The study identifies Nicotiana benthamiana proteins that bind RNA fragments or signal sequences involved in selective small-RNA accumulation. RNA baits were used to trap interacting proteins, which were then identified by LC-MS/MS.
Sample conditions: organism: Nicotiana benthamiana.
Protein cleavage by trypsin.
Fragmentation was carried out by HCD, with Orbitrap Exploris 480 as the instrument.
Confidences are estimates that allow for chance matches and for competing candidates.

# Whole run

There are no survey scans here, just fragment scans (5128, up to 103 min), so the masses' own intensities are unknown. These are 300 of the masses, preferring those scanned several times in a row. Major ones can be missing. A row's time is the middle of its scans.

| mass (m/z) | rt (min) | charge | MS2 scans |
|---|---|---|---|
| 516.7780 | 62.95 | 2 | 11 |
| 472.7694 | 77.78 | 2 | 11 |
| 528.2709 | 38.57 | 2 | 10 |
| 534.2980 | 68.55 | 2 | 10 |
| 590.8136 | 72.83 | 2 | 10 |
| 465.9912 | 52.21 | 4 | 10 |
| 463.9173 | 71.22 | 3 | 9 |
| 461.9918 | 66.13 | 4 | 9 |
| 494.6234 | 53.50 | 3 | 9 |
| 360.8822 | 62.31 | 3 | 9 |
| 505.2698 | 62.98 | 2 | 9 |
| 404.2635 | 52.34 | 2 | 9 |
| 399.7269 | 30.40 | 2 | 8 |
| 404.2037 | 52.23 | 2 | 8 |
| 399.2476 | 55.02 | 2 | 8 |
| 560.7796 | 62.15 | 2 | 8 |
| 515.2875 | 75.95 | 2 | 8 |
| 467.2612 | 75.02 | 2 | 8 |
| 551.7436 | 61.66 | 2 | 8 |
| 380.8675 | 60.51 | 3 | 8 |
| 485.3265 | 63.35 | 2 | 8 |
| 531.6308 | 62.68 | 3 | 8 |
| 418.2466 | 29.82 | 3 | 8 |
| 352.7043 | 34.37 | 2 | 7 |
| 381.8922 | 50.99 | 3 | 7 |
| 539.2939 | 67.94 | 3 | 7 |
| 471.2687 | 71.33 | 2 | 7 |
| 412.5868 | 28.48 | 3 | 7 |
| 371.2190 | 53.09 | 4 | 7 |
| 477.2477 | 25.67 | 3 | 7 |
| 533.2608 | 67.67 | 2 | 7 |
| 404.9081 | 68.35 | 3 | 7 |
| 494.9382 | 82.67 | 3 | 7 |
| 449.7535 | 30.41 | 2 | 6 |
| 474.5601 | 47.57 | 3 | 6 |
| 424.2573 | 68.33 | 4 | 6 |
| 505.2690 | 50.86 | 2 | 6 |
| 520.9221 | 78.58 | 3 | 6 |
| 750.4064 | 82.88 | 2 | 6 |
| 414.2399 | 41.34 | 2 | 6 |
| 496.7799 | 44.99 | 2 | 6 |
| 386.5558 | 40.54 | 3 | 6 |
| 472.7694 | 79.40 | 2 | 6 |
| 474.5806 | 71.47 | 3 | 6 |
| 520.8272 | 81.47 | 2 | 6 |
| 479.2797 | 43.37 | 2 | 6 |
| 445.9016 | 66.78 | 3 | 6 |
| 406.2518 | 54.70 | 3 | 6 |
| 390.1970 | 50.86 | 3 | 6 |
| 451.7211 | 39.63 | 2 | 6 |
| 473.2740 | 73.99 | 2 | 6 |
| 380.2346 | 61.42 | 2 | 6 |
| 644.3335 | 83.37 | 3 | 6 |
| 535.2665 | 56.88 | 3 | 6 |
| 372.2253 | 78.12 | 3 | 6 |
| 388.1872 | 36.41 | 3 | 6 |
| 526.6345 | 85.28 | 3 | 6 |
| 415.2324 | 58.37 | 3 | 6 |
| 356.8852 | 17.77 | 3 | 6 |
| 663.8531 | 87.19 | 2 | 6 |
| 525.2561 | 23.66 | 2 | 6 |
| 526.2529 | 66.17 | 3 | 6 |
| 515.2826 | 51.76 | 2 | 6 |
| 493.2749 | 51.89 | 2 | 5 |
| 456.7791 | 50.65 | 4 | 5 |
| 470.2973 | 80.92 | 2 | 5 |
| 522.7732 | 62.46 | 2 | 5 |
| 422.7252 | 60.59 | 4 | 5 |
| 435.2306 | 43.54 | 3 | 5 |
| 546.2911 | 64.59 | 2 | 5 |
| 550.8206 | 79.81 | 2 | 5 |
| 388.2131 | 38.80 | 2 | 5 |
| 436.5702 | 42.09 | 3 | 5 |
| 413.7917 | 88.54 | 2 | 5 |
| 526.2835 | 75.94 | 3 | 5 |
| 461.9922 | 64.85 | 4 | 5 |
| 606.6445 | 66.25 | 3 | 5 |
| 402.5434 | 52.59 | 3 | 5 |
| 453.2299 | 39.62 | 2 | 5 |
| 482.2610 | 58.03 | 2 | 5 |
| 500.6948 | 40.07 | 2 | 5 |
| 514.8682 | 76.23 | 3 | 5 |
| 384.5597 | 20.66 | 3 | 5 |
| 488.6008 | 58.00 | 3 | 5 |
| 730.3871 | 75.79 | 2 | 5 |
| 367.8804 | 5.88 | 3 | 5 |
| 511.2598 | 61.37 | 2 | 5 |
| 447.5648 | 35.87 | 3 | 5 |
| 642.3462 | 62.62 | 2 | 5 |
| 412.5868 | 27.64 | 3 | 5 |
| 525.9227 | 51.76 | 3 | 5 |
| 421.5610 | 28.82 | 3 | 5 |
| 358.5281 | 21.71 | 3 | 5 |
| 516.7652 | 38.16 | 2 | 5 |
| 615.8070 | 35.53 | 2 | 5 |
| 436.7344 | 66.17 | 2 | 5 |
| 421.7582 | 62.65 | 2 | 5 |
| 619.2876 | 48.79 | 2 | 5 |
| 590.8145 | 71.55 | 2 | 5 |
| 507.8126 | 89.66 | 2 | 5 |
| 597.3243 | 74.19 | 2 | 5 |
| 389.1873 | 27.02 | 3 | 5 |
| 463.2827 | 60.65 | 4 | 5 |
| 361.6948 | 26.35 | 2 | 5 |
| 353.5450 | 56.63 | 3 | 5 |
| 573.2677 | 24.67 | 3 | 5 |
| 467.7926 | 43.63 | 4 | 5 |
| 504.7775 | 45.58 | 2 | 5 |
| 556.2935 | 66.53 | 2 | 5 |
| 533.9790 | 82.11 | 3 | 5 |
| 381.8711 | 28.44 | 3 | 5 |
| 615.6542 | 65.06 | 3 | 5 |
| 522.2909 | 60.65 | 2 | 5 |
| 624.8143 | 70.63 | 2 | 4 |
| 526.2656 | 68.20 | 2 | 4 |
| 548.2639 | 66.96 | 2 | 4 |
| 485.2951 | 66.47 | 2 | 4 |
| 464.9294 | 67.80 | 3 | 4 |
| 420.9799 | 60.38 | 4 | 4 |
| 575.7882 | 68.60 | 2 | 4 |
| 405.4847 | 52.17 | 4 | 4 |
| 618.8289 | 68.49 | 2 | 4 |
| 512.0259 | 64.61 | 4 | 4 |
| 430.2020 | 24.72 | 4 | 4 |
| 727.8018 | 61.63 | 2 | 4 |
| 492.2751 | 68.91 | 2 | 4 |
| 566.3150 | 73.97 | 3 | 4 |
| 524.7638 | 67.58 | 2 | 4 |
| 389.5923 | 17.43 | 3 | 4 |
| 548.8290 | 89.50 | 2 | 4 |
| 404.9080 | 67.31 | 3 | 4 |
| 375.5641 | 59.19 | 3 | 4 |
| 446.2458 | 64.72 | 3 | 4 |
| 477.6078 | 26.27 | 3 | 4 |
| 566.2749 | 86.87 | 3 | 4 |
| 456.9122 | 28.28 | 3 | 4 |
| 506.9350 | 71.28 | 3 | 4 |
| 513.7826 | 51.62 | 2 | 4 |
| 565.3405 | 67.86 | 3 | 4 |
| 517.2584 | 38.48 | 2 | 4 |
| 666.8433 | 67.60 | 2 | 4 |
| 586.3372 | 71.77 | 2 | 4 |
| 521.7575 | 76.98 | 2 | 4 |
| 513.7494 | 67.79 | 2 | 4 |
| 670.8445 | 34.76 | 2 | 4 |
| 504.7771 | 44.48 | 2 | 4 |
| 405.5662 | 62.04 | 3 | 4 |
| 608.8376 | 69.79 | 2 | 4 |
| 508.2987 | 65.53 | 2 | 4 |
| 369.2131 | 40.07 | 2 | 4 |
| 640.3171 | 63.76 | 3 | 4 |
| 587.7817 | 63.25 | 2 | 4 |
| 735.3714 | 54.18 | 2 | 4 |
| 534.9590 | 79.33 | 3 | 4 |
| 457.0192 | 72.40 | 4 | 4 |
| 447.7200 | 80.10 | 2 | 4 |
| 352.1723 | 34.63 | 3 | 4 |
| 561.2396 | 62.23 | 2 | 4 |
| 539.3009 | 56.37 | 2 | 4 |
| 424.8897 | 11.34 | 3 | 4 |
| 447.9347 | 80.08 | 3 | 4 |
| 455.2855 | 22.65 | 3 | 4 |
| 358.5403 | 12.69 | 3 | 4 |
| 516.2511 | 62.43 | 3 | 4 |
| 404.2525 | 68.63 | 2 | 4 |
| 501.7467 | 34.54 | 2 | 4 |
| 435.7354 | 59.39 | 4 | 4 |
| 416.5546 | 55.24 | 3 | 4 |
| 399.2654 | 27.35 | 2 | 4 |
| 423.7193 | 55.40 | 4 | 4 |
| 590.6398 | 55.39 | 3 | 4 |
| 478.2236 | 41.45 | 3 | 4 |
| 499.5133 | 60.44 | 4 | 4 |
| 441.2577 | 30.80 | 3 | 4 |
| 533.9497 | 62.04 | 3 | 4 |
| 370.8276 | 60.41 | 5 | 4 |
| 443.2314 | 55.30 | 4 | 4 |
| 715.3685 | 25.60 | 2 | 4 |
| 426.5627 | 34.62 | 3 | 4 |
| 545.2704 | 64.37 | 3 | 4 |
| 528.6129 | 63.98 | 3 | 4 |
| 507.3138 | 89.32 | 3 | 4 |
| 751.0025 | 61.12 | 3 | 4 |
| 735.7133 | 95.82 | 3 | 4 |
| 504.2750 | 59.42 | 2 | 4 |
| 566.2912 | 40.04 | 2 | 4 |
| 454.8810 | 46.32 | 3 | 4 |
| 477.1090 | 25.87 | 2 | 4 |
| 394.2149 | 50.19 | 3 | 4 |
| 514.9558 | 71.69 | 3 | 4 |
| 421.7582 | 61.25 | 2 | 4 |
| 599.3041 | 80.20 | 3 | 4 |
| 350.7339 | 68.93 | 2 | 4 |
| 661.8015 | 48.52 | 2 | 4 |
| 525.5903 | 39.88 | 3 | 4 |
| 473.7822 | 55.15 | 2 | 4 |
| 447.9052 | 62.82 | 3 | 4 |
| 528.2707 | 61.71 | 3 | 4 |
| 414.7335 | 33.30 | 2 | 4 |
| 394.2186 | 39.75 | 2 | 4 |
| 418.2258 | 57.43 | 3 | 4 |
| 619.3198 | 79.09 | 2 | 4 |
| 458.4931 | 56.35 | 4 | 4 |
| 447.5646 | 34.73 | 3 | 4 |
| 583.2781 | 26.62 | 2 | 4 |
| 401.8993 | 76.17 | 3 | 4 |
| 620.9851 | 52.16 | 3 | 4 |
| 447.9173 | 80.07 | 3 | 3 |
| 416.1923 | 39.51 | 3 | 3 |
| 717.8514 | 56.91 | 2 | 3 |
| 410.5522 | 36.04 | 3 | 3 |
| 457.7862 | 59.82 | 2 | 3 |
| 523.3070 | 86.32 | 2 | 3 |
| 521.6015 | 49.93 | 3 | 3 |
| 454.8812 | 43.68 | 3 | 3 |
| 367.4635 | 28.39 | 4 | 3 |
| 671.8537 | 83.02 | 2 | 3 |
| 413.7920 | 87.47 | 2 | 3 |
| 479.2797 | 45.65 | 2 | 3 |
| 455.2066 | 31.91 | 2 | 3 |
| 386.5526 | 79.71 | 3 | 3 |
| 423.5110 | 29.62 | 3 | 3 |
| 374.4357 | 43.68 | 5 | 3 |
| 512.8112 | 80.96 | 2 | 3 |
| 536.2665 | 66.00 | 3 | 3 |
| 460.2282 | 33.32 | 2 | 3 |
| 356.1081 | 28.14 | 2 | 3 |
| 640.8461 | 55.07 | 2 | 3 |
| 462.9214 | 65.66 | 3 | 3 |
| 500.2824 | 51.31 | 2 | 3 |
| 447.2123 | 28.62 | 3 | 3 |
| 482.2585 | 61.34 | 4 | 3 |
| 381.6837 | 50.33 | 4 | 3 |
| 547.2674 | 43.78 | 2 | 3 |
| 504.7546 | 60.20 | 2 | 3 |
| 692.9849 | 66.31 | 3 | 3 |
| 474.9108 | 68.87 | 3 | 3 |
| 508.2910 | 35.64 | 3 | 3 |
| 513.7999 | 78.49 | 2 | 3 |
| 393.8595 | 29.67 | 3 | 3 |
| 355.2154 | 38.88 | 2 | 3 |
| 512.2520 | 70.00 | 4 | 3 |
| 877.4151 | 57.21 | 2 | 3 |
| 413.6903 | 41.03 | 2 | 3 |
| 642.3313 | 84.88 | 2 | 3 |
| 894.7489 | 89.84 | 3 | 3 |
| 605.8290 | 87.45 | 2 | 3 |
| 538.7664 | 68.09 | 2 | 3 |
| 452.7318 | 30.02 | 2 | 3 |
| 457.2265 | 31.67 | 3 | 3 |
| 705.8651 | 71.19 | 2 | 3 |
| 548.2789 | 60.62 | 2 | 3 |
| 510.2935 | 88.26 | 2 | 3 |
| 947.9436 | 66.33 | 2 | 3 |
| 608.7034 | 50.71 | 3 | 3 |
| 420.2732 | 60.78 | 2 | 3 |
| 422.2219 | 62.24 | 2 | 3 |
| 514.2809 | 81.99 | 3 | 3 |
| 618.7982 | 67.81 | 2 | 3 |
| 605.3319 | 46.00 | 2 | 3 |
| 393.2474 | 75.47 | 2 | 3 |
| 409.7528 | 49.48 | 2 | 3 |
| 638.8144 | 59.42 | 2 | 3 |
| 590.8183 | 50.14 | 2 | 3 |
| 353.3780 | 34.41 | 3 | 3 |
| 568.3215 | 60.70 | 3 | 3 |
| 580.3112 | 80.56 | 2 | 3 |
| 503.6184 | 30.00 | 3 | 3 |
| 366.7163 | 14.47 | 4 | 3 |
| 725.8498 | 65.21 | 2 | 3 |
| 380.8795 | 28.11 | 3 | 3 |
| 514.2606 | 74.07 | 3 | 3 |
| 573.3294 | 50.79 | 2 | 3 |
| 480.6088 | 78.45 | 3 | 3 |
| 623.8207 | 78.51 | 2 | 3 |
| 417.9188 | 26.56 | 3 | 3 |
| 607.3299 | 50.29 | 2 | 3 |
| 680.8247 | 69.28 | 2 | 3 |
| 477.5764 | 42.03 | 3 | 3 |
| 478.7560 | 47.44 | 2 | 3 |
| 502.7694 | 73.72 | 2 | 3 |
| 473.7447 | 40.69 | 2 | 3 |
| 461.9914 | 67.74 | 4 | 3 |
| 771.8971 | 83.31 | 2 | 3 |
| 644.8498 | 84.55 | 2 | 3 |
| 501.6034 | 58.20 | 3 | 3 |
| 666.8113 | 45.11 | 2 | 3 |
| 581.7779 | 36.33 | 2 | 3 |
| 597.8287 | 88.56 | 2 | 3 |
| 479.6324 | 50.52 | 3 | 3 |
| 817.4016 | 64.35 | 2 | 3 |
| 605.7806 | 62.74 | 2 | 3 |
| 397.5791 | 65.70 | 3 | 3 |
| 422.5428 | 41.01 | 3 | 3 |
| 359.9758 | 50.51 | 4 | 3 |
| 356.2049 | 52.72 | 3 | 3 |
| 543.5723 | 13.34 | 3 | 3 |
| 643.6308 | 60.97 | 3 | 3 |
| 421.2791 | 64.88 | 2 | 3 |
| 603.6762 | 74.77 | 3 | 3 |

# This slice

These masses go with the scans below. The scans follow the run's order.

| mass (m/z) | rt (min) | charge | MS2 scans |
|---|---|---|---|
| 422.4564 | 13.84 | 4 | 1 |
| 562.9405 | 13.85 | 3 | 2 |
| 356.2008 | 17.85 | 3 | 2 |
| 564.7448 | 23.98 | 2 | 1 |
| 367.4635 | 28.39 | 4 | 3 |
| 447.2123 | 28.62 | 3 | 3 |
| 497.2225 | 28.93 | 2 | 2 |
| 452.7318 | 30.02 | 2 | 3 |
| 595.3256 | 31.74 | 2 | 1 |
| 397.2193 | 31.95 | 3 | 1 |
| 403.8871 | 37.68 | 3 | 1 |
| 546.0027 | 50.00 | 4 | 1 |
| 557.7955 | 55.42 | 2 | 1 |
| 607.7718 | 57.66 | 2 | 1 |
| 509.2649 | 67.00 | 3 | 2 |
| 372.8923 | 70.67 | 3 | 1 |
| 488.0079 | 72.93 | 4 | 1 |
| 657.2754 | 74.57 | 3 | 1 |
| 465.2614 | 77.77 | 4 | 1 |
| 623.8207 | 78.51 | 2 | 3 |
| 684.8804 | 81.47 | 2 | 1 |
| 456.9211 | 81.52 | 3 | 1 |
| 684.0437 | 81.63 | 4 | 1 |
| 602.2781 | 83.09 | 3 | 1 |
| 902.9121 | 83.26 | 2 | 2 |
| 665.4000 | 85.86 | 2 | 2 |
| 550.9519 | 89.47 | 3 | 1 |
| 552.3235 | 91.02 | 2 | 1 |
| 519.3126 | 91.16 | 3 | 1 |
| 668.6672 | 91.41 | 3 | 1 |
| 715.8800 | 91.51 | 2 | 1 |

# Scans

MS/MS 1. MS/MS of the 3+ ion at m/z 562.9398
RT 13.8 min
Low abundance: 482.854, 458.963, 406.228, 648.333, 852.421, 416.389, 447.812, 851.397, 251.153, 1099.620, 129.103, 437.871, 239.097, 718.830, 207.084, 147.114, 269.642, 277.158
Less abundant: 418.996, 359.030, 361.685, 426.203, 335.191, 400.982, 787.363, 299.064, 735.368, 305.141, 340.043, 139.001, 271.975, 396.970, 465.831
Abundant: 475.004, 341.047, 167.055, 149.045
Ranking:
  IHREADETSNQASTK, 99%
Peak labels: 129.103 -> y1-H2O; 147.114 -> y1; 251.153 -> b2; 335.191 -> y3; 361.685 -> b6²⁺; 406.228 -> y4; 426.203 -> b7²⁺; 648.333 -> y6; 718.830 -> y13²⁺; 735.368 -> y7; 787.363 -> y14²⁺; 851.397 -> b7

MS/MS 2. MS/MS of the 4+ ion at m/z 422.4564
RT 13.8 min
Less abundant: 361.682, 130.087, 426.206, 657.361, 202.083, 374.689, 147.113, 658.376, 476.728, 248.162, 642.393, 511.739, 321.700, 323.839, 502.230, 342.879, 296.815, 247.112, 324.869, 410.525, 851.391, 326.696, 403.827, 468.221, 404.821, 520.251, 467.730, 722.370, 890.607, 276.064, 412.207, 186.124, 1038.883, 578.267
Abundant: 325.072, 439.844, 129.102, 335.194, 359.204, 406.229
Same neutral mass as scan 1, in a different charge state and at about the same time. Shared peaks include that scan's b6²⁺, b7, b7²⁺, y1, y3 and y4.
Ranking:
  IHREADETSNQASTK, 99%
Peak labels: 129.102 -> y1-H2O; 130.087 -> y1-NH3; 147.113 -> y1; 248.162 -> y2; 335.194 -> y3; 361.682 -> b6²⁺; 406.229 -> y4; 426.206 -> b7²⁺; 467.730 -> b8-H2O²⁺; 468.221 -> b8-NH3²⁺; 476.728 -> b8²⁺; 511.739 -> b9-NH3²⁺; 520.251 -> b9²⁺; 722.370 -> b6; 851.391 -> b7

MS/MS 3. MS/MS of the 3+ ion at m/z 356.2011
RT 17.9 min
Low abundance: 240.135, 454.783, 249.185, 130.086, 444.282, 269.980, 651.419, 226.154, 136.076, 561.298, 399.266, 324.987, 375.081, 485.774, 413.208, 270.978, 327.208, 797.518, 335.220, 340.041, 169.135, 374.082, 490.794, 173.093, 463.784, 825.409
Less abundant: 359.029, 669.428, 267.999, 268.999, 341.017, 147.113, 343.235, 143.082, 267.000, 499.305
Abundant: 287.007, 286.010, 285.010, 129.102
Ranking:
  KLTYEERK, 90%
Peak labels: 129.102 -> y1-H2O; 130.086 -> y1-NH3; 136.076 -> immonium Y; 147.113 -> y1; 343.235 -> b3; 413.208 -> y6²⁺; 561.298 -> y4; 825.409 -> y6

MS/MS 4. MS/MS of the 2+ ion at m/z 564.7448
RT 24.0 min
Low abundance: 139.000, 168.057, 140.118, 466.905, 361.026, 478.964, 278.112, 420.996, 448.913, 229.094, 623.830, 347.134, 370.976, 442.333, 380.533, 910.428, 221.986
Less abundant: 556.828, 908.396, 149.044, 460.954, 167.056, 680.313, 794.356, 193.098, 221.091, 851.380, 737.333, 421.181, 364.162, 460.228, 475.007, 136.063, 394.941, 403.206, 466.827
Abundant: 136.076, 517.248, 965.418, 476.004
Ranking:
  YGGGGGYGGGGGGR, 99%
Peak labels: 136.076 -> immonium Y; 193.098 -> a2; 221.091 -> b2; 229.094 -> int(GGGG); 278.112 -> b3; 403.206 -> y5; 460.228 -> y6; 517.248 -> y7; 680.313 -> y8; 737.333 -> y9; 794.356 -> y10; 851.380 -> y11; 908.396 -> y12; 965.418 -> y13

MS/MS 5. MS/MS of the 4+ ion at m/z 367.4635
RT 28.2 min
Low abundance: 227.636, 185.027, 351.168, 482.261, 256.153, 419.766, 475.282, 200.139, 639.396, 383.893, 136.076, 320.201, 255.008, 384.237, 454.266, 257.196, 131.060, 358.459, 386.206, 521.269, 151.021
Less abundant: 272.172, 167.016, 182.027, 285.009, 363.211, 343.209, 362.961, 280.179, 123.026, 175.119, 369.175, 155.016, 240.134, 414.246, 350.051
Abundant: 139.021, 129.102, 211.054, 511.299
Ranking:
  EKEIEAKKPAAPR, 99%
Peak labels: 175.119 -> y1; 240.134 -> b2-H2O; 256.153 -> y5²⁺; 272.172 -> y2; 280.179 -> y8³⁺; 320.201 -> y6²⁺; 343.209 -> y3; 362.961 -> p-H2O⁴⁺; 363.211 -> p-NH3⁴⁺; 369.175 -> b3-H2O; 414.246 -> y4; 419.766 -> y8²⁺; 475.282 -> y9-H2O²⁺; 482.261 -> b4-H2O; 511.299 -> y5; 639.396 -> y6

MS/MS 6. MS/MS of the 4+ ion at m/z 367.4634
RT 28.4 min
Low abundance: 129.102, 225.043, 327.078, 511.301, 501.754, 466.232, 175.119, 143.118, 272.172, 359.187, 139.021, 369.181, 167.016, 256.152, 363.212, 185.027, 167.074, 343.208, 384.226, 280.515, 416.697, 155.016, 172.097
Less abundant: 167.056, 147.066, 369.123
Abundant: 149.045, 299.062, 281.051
Same precursor as scan 5 and at about the same time. Recurring here: that scan's y1, y2, y3, y5 and y5²⁺.
Ranking:
  EKEIEAKKPAAPR, 90%
Peak labels: 175.119 -> y1; 256.152 -> y5²⁺; 272.172 -> y2; 343.208 -> y3; 359.187 -> a3; 363.212 -> p-NH3⁴⁺; 369.181 -> b3-H2O; 511.301 -> y5

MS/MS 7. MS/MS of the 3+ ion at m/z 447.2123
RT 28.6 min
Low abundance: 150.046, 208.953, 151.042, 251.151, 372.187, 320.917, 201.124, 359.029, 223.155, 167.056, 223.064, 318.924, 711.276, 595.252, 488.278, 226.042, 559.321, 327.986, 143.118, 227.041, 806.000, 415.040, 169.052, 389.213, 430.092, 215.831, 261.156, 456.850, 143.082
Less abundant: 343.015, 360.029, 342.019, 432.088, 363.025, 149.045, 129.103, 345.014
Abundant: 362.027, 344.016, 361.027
Ranking:
  HLGGDDDAAVQNK, 90%
Peak labels: 129.103 -> y1-H2O; 223.155 -> a2; 251.151 -> b2; 261.156 -> y2; 372.187 -> y3-NH3; 389.213 -> y3; 488.278 -> y4; 559.321 -> y5; 595.252 -> b6

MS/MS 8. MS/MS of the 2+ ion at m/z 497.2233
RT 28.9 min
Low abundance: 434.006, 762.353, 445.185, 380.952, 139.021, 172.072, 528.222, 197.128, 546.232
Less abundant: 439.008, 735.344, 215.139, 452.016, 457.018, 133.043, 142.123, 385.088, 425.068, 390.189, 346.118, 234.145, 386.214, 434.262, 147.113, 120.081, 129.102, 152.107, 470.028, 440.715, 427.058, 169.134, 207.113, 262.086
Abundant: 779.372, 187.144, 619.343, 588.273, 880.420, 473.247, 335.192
Ranking:
  NGSWESWK, 65%
Peak labels: 129.102 -> y1-H2O; 147.113 -> y1; 172.072 -> b2; 445.185 -> b4; 735.344 -> y5

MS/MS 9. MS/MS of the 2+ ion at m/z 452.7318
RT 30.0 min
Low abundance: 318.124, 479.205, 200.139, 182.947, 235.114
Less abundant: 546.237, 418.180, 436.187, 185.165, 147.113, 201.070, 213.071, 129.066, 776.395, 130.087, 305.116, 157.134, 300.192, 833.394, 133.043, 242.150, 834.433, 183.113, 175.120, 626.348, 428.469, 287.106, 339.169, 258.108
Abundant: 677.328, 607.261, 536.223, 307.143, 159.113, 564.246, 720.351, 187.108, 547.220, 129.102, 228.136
Ranking:
  AGVIQEC[Carbamidomethyl]K, 99%
Peak labels: 129.066 -> b2; 129.102 -> y1-H2O; 130.087 -> y1-NH3; 133.043 -> immonium C(cam); 147.113 -> y1; 200.139 -> a3; 228.136 -> b3; 242.150 -> int(IQ); 258.108 -> int(QE); 307.143 -> y2; 339.169 -> y5²⁺; 418.180 -> y3-H2O; 436.187 -> y3; 546.237 -> y4-H2O; 547.220 -> y4-NH3; 564.246 -> y4; 677.328 -> y5; 776.395 -> y6

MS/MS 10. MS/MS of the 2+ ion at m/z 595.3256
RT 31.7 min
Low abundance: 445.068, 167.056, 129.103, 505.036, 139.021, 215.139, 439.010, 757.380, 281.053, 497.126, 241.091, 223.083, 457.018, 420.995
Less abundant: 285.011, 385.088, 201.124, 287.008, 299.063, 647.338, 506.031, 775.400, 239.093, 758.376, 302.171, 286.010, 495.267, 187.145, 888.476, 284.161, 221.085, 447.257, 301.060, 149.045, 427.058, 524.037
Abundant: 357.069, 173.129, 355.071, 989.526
Ranking:
  TVTIQAEGKDK, 99%
Peak labels: 129.103 -> y1-H2O; 173.129 -> a2; 201.124 -> b2; 284.161 -> b3-H2O; 302.171 -> b3; 447.257 -> y4; 495.267 -> y9²⁺; 647.338 -> y6; 757.380 -> y7-H2O; 758.376 -> y7-NH3; 775.400 -> y7; 888.476 -> y8; 989.526 -> y9

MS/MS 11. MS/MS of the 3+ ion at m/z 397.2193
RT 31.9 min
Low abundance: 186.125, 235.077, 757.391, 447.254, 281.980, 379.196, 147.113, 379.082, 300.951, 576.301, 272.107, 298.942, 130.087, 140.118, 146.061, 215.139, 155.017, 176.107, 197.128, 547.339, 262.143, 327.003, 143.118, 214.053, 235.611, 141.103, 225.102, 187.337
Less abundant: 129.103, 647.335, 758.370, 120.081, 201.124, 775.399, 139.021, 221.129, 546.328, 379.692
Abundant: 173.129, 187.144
Same neutral mass as scan 10, at another charge and at about the same time. Recurring here: scan 10's b2, y4, y6 and y7.
Ranking:
  TVTIQAEGKDK, 99%
Peak labels: 129.103 -> y1-H2O; 130.087 -> y1-NH3; 147.113 -> y1; 173.129 -> a2; 186.125 -> int(GK); 187.144 -> int(TI-CO); 197.128 -> int(TI-H2O); 201.124 -> b2; 215.139 -> int(TI); 262.143 -> y2; 379.196 -> y7-H2O²⁺; 379.692 -> y7-NH3²⁺; 447.254 -> y4; 576.301 -> y5; 647.335 -> y6; 757.391 -> y7-H2O; 758.370 -> y7-NH3; 775.399 -> y7

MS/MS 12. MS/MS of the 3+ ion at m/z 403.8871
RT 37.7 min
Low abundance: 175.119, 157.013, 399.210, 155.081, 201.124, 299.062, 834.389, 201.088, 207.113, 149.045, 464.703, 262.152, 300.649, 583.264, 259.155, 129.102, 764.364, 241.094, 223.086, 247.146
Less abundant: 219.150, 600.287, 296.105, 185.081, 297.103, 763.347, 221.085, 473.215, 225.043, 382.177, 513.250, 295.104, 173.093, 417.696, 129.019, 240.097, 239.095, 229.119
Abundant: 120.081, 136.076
Ranking: no peptide assigned

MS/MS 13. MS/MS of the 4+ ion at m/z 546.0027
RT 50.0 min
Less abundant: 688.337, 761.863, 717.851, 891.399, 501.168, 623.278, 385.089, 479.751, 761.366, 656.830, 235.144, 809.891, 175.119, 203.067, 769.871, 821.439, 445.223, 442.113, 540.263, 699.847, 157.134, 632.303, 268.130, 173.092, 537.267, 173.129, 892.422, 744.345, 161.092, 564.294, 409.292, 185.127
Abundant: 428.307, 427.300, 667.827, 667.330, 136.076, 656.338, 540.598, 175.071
Ranking:
  DSSTATPSTPYDHGAGHINPR, 90%
Peak labels: 136.076 -> immonium Y; 175.071 -> a2; 175.119 -> y1; 203.067 -> b2; 445.223 -> y12³⁺; 479.751 -> y9²⁺; 537.267 -> y10²⁺; 540.263 -> y15³⁺; 667.330 -> y12²⁺; 667.827 -> y12²⁺+i; 717.851 -> y13²⁺; 761.366 -> y14²⁺; 761.863 -> y14²⁺+i; 809.891 -> y15²⁺; 821.439 -> y8

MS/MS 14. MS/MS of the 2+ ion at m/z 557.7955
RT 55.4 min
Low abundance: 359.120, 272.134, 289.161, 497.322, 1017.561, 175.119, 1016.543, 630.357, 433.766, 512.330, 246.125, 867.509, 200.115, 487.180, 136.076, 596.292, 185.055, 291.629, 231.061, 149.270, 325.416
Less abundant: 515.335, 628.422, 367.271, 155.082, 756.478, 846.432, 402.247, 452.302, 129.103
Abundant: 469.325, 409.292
Ranking:
  DDQQIIINR, 99%
Peak labels: 175.119 -> y1; 231.061 -> b2; 272.134 -> y2-NH3; 289.161 -> y2; 359.120 -> b3; 402.247 -> y3; 487.180 -> b4; 497.322 -> y4-H2O; 515.335 -> y4; 628.422 -> y5; 756.478 -> y6; 867.509 -> y7-NH3

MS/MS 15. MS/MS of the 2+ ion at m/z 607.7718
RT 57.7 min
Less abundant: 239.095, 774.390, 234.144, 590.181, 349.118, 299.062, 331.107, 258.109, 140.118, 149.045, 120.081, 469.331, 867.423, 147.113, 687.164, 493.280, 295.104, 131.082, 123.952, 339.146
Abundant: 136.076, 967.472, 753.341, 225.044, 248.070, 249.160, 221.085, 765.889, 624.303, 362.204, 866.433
Ranking:
  SC[Carbamidomethyl]TLEFDGASK, 99%
Peak labels: 120.081 -> immonium F; 147.113 -> y1; 234.144 -> y2; 248.070 -> b2; 331.107 -> b3-H2O; 349.118 -> b3; 362.204 -> y4; 624.303 -> y6; 753.341 -> y7; 866.433 -> y8; 967.472 -> y9

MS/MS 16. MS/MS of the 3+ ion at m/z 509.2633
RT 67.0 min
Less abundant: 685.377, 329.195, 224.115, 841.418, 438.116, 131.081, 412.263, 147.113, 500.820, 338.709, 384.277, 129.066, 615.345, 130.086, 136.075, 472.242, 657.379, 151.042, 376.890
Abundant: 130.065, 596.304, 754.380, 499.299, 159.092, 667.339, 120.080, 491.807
Ranking:
  GRVVSWSSAGTSGFK, 99%
Peak labels: 120.080 -> immonium F; 129.066 -> int(AG); 130.086 -> y1-NH3; 147.113 -> y1; 159.092 -> immonium W; 412.263 -> b4; 499.299 -> b5; 596.304 -> y6; 657.379 -> a6; 667.339 -> y7; 685.377 -> b6; 754.380 -> y8

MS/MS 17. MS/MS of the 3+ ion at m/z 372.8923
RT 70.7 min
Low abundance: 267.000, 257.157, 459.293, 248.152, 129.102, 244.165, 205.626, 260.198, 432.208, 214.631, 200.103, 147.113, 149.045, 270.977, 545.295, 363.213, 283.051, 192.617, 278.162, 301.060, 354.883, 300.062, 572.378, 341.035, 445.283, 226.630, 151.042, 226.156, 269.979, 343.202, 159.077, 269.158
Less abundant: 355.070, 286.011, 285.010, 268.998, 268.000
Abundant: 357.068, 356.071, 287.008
Ranking:
  SKTDLLAQLK, 90%
Peak labels: 129.102 -> y1-H2O; 147.113 -> y1; 260.198 -> y2; 432.208 -> b4; 459.293 -> y4; 545.295 -> b5; 572.378 -> y5

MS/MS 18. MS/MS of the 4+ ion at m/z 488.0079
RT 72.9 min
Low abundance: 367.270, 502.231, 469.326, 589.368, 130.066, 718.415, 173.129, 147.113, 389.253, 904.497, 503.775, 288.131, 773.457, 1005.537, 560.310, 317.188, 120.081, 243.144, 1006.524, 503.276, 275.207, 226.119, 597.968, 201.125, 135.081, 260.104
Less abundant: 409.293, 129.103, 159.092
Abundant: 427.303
Ranking:
  QFKDPSQITWETVNKK, 90%
Peak labels: 120.081 -> immonium F; 129.103 -> y1-H2O; 147.113 -> y1; 159.092 -> immonium W; 275.207 -> y2; 389.253 -> y3; 502.231 -> b4-NH3; 503.276 -> y8²⁺; 589.368 -> y5; 718.415 -> y6; 904.497 -> y7; 1005.537 -> y8

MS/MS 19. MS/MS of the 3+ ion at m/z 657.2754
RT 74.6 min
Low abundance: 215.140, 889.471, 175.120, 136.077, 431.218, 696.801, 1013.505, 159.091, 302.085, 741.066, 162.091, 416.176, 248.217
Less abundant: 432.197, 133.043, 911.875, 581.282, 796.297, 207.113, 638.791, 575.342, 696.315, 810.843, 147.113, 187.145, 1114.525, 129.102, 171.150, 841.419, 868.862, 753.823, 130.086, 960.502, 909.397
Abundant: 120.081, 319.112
Ranking:
  FSDNDDDNWGNDFRPR, 99%
Peak labels: 120.081 -> immonium F; 159.091 -> immonium W; 175.120 -> y1; 207.113 -> a2; 431.218 -> y7²⁺; 575.342 -> y4; 581.282 -> y9²⁺; 638.791 -> y10²⁺; 696.315 -> y11²⁺; 753.823 -> y12²⁺; 810.843 -> y13²⁺; 911.875 -> y15²⁺

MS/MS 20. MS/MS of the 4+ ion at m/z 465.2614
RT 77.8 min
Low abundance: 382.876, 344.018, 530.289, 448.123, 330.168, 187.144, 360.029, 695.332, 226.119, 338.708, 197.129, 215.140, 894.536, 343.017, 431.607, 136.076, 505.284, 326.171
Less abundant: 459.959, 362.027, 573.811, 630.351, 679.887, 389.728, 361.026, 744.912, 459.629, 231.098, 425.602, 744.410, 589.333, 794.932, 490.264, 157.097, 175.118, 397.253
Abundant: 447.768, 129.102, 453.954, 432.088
Ranking:
  GVITEVIHDPGRGAPLAR, 99%
Peak labels: 129.102 -> a2; 157.097 -> b2; 175.118 -> y1; 187.144 -> int(IT-CO); 197.129 -> int(IT-H2O); 215.140 -> int(IT); 226.119 -> int(GAP); 231.098 -> int(TE); 330.168 -> int(TEV); 382.876 -> y11³⁺; 447.768 -> y9²⁺; 505.284 -> y10²⁺; 530.289 -> y15³⁺; 573.811 -> y11²⁺; 630.351 -> y12²⁺; 679.887 -> y13²⁺; 744.410 -> y14²⁺; 744.912 -> y14²⁺+i; 794.932 -> y15²⁺; 894.536 -> y9

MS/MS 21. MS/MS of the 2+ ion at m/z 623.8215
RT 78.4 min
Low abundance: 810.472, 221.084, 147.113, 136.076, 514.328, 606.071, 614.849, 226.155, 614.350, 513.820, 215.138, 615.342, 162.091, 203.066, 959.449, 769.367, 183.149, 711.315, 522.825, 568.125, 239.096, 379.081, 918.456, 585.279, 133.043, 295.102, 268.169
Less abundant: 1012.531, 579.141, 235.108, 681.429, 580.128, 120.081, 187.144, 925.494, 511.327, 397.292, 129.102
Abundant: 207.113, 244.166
Ranking:
  SFSDEGLGPIPK, 70%
  SFSDEGIGPIPK, 30%
Peak labels (first sequence): 120.081 -> immonium F; 129.102 -> y1-H2O; 147.113 -> y1; 203.066 -> int(SD); 207.113 -> a2; 226.155 -> y2-H2O; 235.108 -> b2; 244.166 -> y2; 511.327 -> y5; 681.429 -> y7; 810.472 -> y8; 925.494 -> y9; 1012.531 -> y10

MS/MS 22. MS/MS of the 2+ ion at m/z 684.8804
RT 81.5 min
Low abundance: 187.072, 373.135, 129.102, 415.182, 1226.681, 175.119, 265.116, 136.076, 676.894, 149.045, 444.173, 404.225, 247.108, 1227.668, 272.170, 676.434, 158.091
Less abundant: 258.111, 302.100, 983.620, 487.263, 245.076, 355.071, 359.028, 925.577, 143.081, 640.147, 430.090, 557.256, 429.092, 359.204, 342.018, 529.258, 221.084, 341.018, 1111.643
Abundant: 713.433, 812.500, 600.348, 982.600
Ranking:
  AADEGLVIIQSPR, 99%
Peak labels: 143.081 -> b2; 158.091 -> y1-NH3; 175.119 -> y1; 187.072 -> int(AD); 245.076 -> int(DE); 258.111 -> b3; 272.170 -> y2; 302.100 -> int(DEG); 359.204 -> y3; 373.135 -> int(ADEG); 415.182 -> int(DEGL); 444.173 -> b5; 487.263 -> y4; 529.258 -> a6; 557.256 -> b6; 600.348 -> y5; 713.433 -> y6; 812.500 -> y7; 925.577 -> y8; 982.600 -> y9; 1111.643 -> y10; 1226.681 -> y11

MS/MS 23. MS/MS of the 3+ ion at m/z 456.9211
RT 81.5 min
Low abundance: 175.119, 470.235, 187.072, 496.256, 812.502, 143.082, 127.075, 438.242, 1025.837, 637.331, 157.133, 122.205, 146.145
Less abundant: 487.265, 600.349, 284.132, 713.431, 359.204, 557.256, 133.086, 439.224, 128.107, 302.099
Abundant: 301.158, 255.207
Same neutral mass as scan 22, in a different charge state and at about the same time. Shared peaks include that scan's b2, b6, y1, y3, y4, y5, y6 and y7.
Ranking:
  AADEGLVIIQSPR, 99%
Peak labels: 143.082 -> b2; 175.119 -> y1; 302.099 -> int(DEG); 359.204 -> y3; 470.235 -> y4-NH3; 487.265 -> y4; 557.256 -> b6; 600.349 -> y5; 713.431 -> y6; 812.502 -> y7

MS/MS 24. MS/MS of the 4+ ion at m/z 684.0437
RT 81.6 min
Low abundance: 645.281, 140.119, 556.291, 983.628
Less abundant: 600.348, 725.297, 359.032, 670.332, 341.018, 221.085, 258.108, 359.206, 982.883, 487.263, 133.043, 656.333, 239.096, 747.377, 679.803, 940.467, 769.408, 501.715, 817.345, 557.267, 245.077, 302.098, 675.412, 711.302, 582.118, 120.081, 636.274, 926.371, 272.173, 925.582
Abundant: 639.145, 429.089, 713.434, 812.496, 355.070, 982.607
Ranking:
  TDGGRREDDWTC[Carbamidomethyl]PSC[Carbamidomethyl]GNVNFSFR, 90%
Peak labels: 120.081 -> immonium F; 133.043 -> immonium C(cam); 501.715 -> b9²⁺; 556.291 -> y4; 636.274 -> b11-H2O²⁺; 645.281 -> b11²⁺; 670.332 -> y5; 725.297 -> b12²⁺; 769.408 -> y6; 817.345 -> b14²⁺; 940.467 -> y8; 982.883 -> b17²⁺

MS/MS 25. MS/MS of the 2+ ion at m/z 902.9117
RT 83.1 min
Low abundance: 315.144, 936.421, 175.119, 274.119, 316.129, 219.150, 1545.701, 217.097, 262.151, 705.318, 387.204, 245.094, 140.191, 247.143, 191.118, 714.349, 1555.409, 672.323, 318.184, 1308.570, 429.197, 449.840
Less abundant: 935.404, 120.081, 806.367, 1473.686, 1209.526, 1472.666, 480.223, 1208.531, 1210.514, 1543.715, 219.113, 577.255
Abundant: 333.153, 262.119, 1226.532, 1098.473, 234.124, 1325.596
Ranking:
  NFAFVQYETQEDASR, 99%
Peak labels: 120.081 -> immonium F; 175.119 -> y1; 191.118 -> int(FA-CO); 219.113 -> int(FA); 219.150 -> int(FV-CO); 234.124 -> a2; 245.094 -> b2-NH3; 247.143 -> int(FV); 262.119 -> b2; 262.151 -> y2; 315.144 -> b3-H2O; 316.129 -> b3-NH3; 318.184 -> int(AFV); 333.153 -> b3; 480.223 -> b4; 577.255 -> y5; 705.318 -> y6; 806.367 -> y7; 935.404 -> y8; 1098.473 -> y9; 1208.531 -> y10-H2O; 1226.532 -> y10; 1308.570 -> y11-NH3; 1325.596 -> y11; 1472.666 -> y12; 1543.715 -> y13

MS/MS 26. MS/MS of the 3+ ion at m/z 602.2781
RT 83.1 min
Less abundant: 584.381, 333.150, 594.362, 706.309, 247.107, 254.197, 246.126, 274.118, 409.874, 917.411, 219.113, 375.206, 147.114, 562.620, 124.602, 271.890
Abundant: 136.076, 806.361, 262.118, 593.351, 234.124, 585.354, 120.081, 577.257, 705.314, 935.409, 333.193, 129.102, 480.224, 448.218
The same neutral mass as scan 25, at another charge and at about the same time. Shared peaks include that scan's b2, b3, b4, y5, y6, y7 and y8.
Ranking:
  NFAFVQYETQEDASR, 99%
Peak labels: 120.081 -> immonium F; 136.076 -> immonium Y; 219.113 -> int(FA); 234.124 -> a2; 262.118 -> b2; 333.150 -> b3; 333.193 -> y3; 448.218 -> y4; 480.224 -> b4; 577.257 -> y5; 705.314 -> y6; 806.361 -> y7; 917.411 -> y8-H2O; 935.409 -> y8

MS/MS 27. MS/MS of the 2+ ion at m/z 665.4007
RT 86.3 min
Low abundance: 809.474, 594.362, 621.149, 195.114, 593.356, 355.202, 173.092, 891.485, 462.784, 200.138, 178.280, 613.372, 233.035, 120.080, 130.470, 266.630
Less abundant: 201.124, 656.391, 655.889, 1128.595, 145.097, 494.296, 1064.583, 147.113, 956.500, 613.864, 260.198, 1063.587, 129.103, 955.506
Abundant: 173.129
Ranking: unassigned

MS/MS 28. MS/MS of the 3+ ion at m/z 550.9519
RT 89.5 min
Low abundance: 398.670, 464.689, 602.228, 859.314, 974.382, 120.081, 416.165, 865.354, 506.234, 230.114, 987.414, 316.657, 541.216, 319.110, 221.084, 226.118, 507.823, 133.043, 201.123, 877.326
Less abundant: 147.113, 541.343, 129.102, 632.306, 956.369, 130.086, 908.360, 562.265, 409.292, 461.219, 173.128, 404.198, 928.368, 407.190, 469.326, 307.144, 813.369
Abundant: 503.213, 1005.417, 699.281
Ranking:
  SITQYVEVVPQMEK, 90%
Peak labels: 129.102 -> y1-H2O; 130.086 -> y1-NH3; 147.113 -> y1; 173.128 -> a2; 201.123 -> b2; 316.657 -> y5²⁺; 407.190 -> y3; 632.306 -> y5

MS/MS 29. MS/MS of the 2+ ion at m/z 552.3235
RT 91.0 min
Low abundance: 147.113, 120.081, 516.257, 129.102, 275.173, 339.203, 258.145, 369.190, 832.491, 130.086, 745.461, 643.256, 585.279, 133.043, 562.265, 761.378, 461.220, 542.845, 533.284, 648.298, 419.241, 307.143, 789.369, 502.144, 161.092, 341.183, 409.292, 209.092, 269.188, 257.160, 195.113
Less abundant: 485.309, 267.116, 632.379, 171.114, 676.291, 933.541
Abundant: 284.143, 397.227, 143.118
Ranking:
  GITSLFPIQK, 90%
Peak labels: 120.081 -> immonium F; 129.102 -> y1-H2O; 130.086 -> y1-NH3; 143.118 -> a2; 147.113 -> y1; 171.114 -> b2; 257.160 -> y2-H2O; 258.145 -> y2-NH3; 275.173 -> y2; 339.203 -> int(PIQ); 341.183 -> b4-H2O; 485.309 -> y4; 632.379 -> y5; 745.461 -> y6; 832.491 -> y7; 933.541 -> y8

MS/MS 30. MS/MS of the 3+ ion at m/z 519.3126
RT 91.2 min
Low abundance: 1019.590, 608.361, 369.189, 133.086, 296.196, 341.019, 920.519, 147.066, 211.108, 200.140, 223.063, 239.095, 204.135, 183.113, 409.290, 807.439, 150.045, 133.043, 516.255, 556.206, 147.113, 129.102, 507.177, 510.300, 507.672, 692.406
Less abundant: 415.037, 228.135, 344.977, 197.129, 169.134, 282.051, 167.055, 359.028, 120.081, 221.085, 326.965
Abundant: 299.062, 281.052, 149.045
Ranking:
  LNIPVVLDNKFVGK, 99%
Peak labels: 120.081 -> immonium F; 129.102 -> y1-H2O; 147.113 -> y1; 200.140 -> a2; 204.135 -> y2; 211.108 -> b2-NH3; 228.135 -> b2; 510.300 -> y9²⁺; 608.361 -> y11²⁺; 692.406 -> y6; 807.439 -> y7; 920.519 -> y8; 1019.590 -> y9

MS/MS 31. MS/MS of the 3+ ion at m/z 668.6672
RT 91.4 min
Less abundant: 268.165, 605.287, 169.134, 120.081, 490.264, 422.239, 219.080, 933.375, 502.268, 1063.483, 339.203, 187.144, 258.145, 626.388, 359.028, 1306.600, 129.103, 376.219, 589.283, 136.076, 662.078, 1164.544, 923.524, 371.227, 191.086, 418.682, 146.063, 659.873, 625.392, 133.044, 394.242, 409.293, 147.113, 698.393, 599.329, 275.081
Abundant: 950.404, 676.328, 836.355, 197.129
Ranking:
  MSLGLPVAATINC[Carbamidomethyl]ADNTGAK, 99%
Peak labels: 129.103 -> y1-H2O; 133.044 -> immonium C(cam); 147.113 -> y1; 169.134 -> int(PV-CO); 191.086 -> a2; 197.129 -> int(PV); 219.080 -> b2; 258.145 -> y3-NH3; 268.165 -> int(GLP); 275.081 -> int(NC[Carbamidomethyl]); 339.203 -> int(PVAA); 371.227 -> int(SLGL); 376.219 -> y4; 418.682 -> y8²⁺; 490.264 -> y5; 502.268 -> b5; 599.329 -> b6; 605.287 -> y6; 676.328 -> y7; 698.393 -> b7; 836.355 -> y8; 933.375 -> y9-NH3; 950.404 -> y9; 1063.483 -> y10; 1164.544 -> y11; 1306.600 -> y13

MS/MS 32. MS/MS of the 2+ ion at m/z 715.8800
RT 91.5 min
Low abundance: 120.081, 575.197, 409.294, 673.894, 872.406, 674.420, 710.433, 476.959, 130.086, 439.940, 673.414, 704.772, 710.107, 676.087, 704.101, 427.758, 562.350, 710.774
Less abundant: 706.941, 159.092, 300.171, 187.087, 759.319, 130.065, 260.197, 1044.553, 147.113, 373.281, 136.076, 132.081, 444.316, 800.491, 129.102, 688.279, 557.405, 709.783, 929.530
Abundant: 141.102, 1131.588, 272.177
Ranking:
  LWSDEDQLAILK, 99%
Peak labels: 129.102 -> y1-H2O; 130.086 -> y1-NH3; 147.113 -> y1; 159.092 -> immonium W; 260.197 -> y2; 272.177 -> a2; 300.171 -> b2; 373.281 -> y3; 444.316 -> y4; 557.405 -> y5; 800.491 -> y7; 929.530 -> y8; 1044.553 -> y9; 1131.588 -> y10

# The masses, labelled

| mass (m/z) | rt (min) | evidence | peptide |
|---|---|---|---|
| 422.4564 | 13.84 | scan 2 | IHREADETSNQASTK |
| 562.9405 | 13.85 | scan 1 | IHREADETSNQASTK |
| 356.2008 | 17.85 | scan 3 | KLTYEERK |
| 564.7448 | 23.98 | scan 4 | YGGGGGYGGGGGGR |
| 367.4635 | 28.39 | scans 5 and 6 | EKEIEAKKPAAPR |
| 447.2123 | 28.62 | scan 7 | HLGGDDDAAVQNK |
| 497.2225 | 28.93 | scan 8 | NGSWESWK (uncertain) |
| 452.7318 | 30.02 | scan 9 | AGVIQEC[Carbamidomethyl]K |
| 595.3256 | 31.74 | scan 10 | TVTIQAEGKDK |
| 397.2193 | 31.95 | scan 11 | TVTIQAEGKDK |
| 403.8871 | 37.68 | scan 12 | unknown |
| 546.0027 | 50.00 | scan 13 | DSSTATPSTPYDHGAGHINPR |
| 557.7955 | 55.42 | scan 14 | DDQQIIINR |
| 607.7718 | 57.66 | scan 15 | SC[Carbamidomethyl]TLEFDGASK |
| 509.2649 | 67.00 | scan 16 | GRVVSWSSAGTSGFK |
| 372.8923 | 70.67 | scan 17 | SKTDLLAQLK |
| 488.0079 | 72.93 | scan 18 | QFKDPSQITWETVNKK |
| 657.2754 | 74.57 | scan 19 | FSDNDDDNWGNDFRPR |
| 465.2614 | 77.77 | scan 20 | GVITEVIHDPGRGAPLAR |
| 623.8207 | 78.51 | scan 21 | SFSDEGLGPIPK (I or L uncertain) |
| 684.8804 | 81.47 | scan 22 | AADEGLVIIQSPR |
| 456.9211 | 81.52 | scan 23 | AADEGLVIIQSPR |
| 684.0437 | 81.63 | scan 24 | TDGGRREDDWTC[Carbamidomethyl]PSC[Carbamidomethyl]GNVNFSFR |
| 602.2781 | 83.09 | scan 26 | NFAFVQYETQEDASR |
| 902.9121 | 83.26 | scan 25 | NFAFVQYETQEDASR |
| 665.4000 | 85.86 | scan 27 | unknown |
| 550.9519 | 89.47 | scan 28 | SITQYVEVVPQMEK |
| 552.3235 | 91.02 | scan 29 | GITSLFPIQK |
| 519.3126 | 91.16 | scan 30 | LNIPVVLDNKFVGK |
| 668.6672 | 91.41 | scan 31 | MSLGLPVAATINC[Carbamidomethyl]ADNTGAK |
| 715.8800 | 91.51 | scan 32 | LWSDEDQLAILK |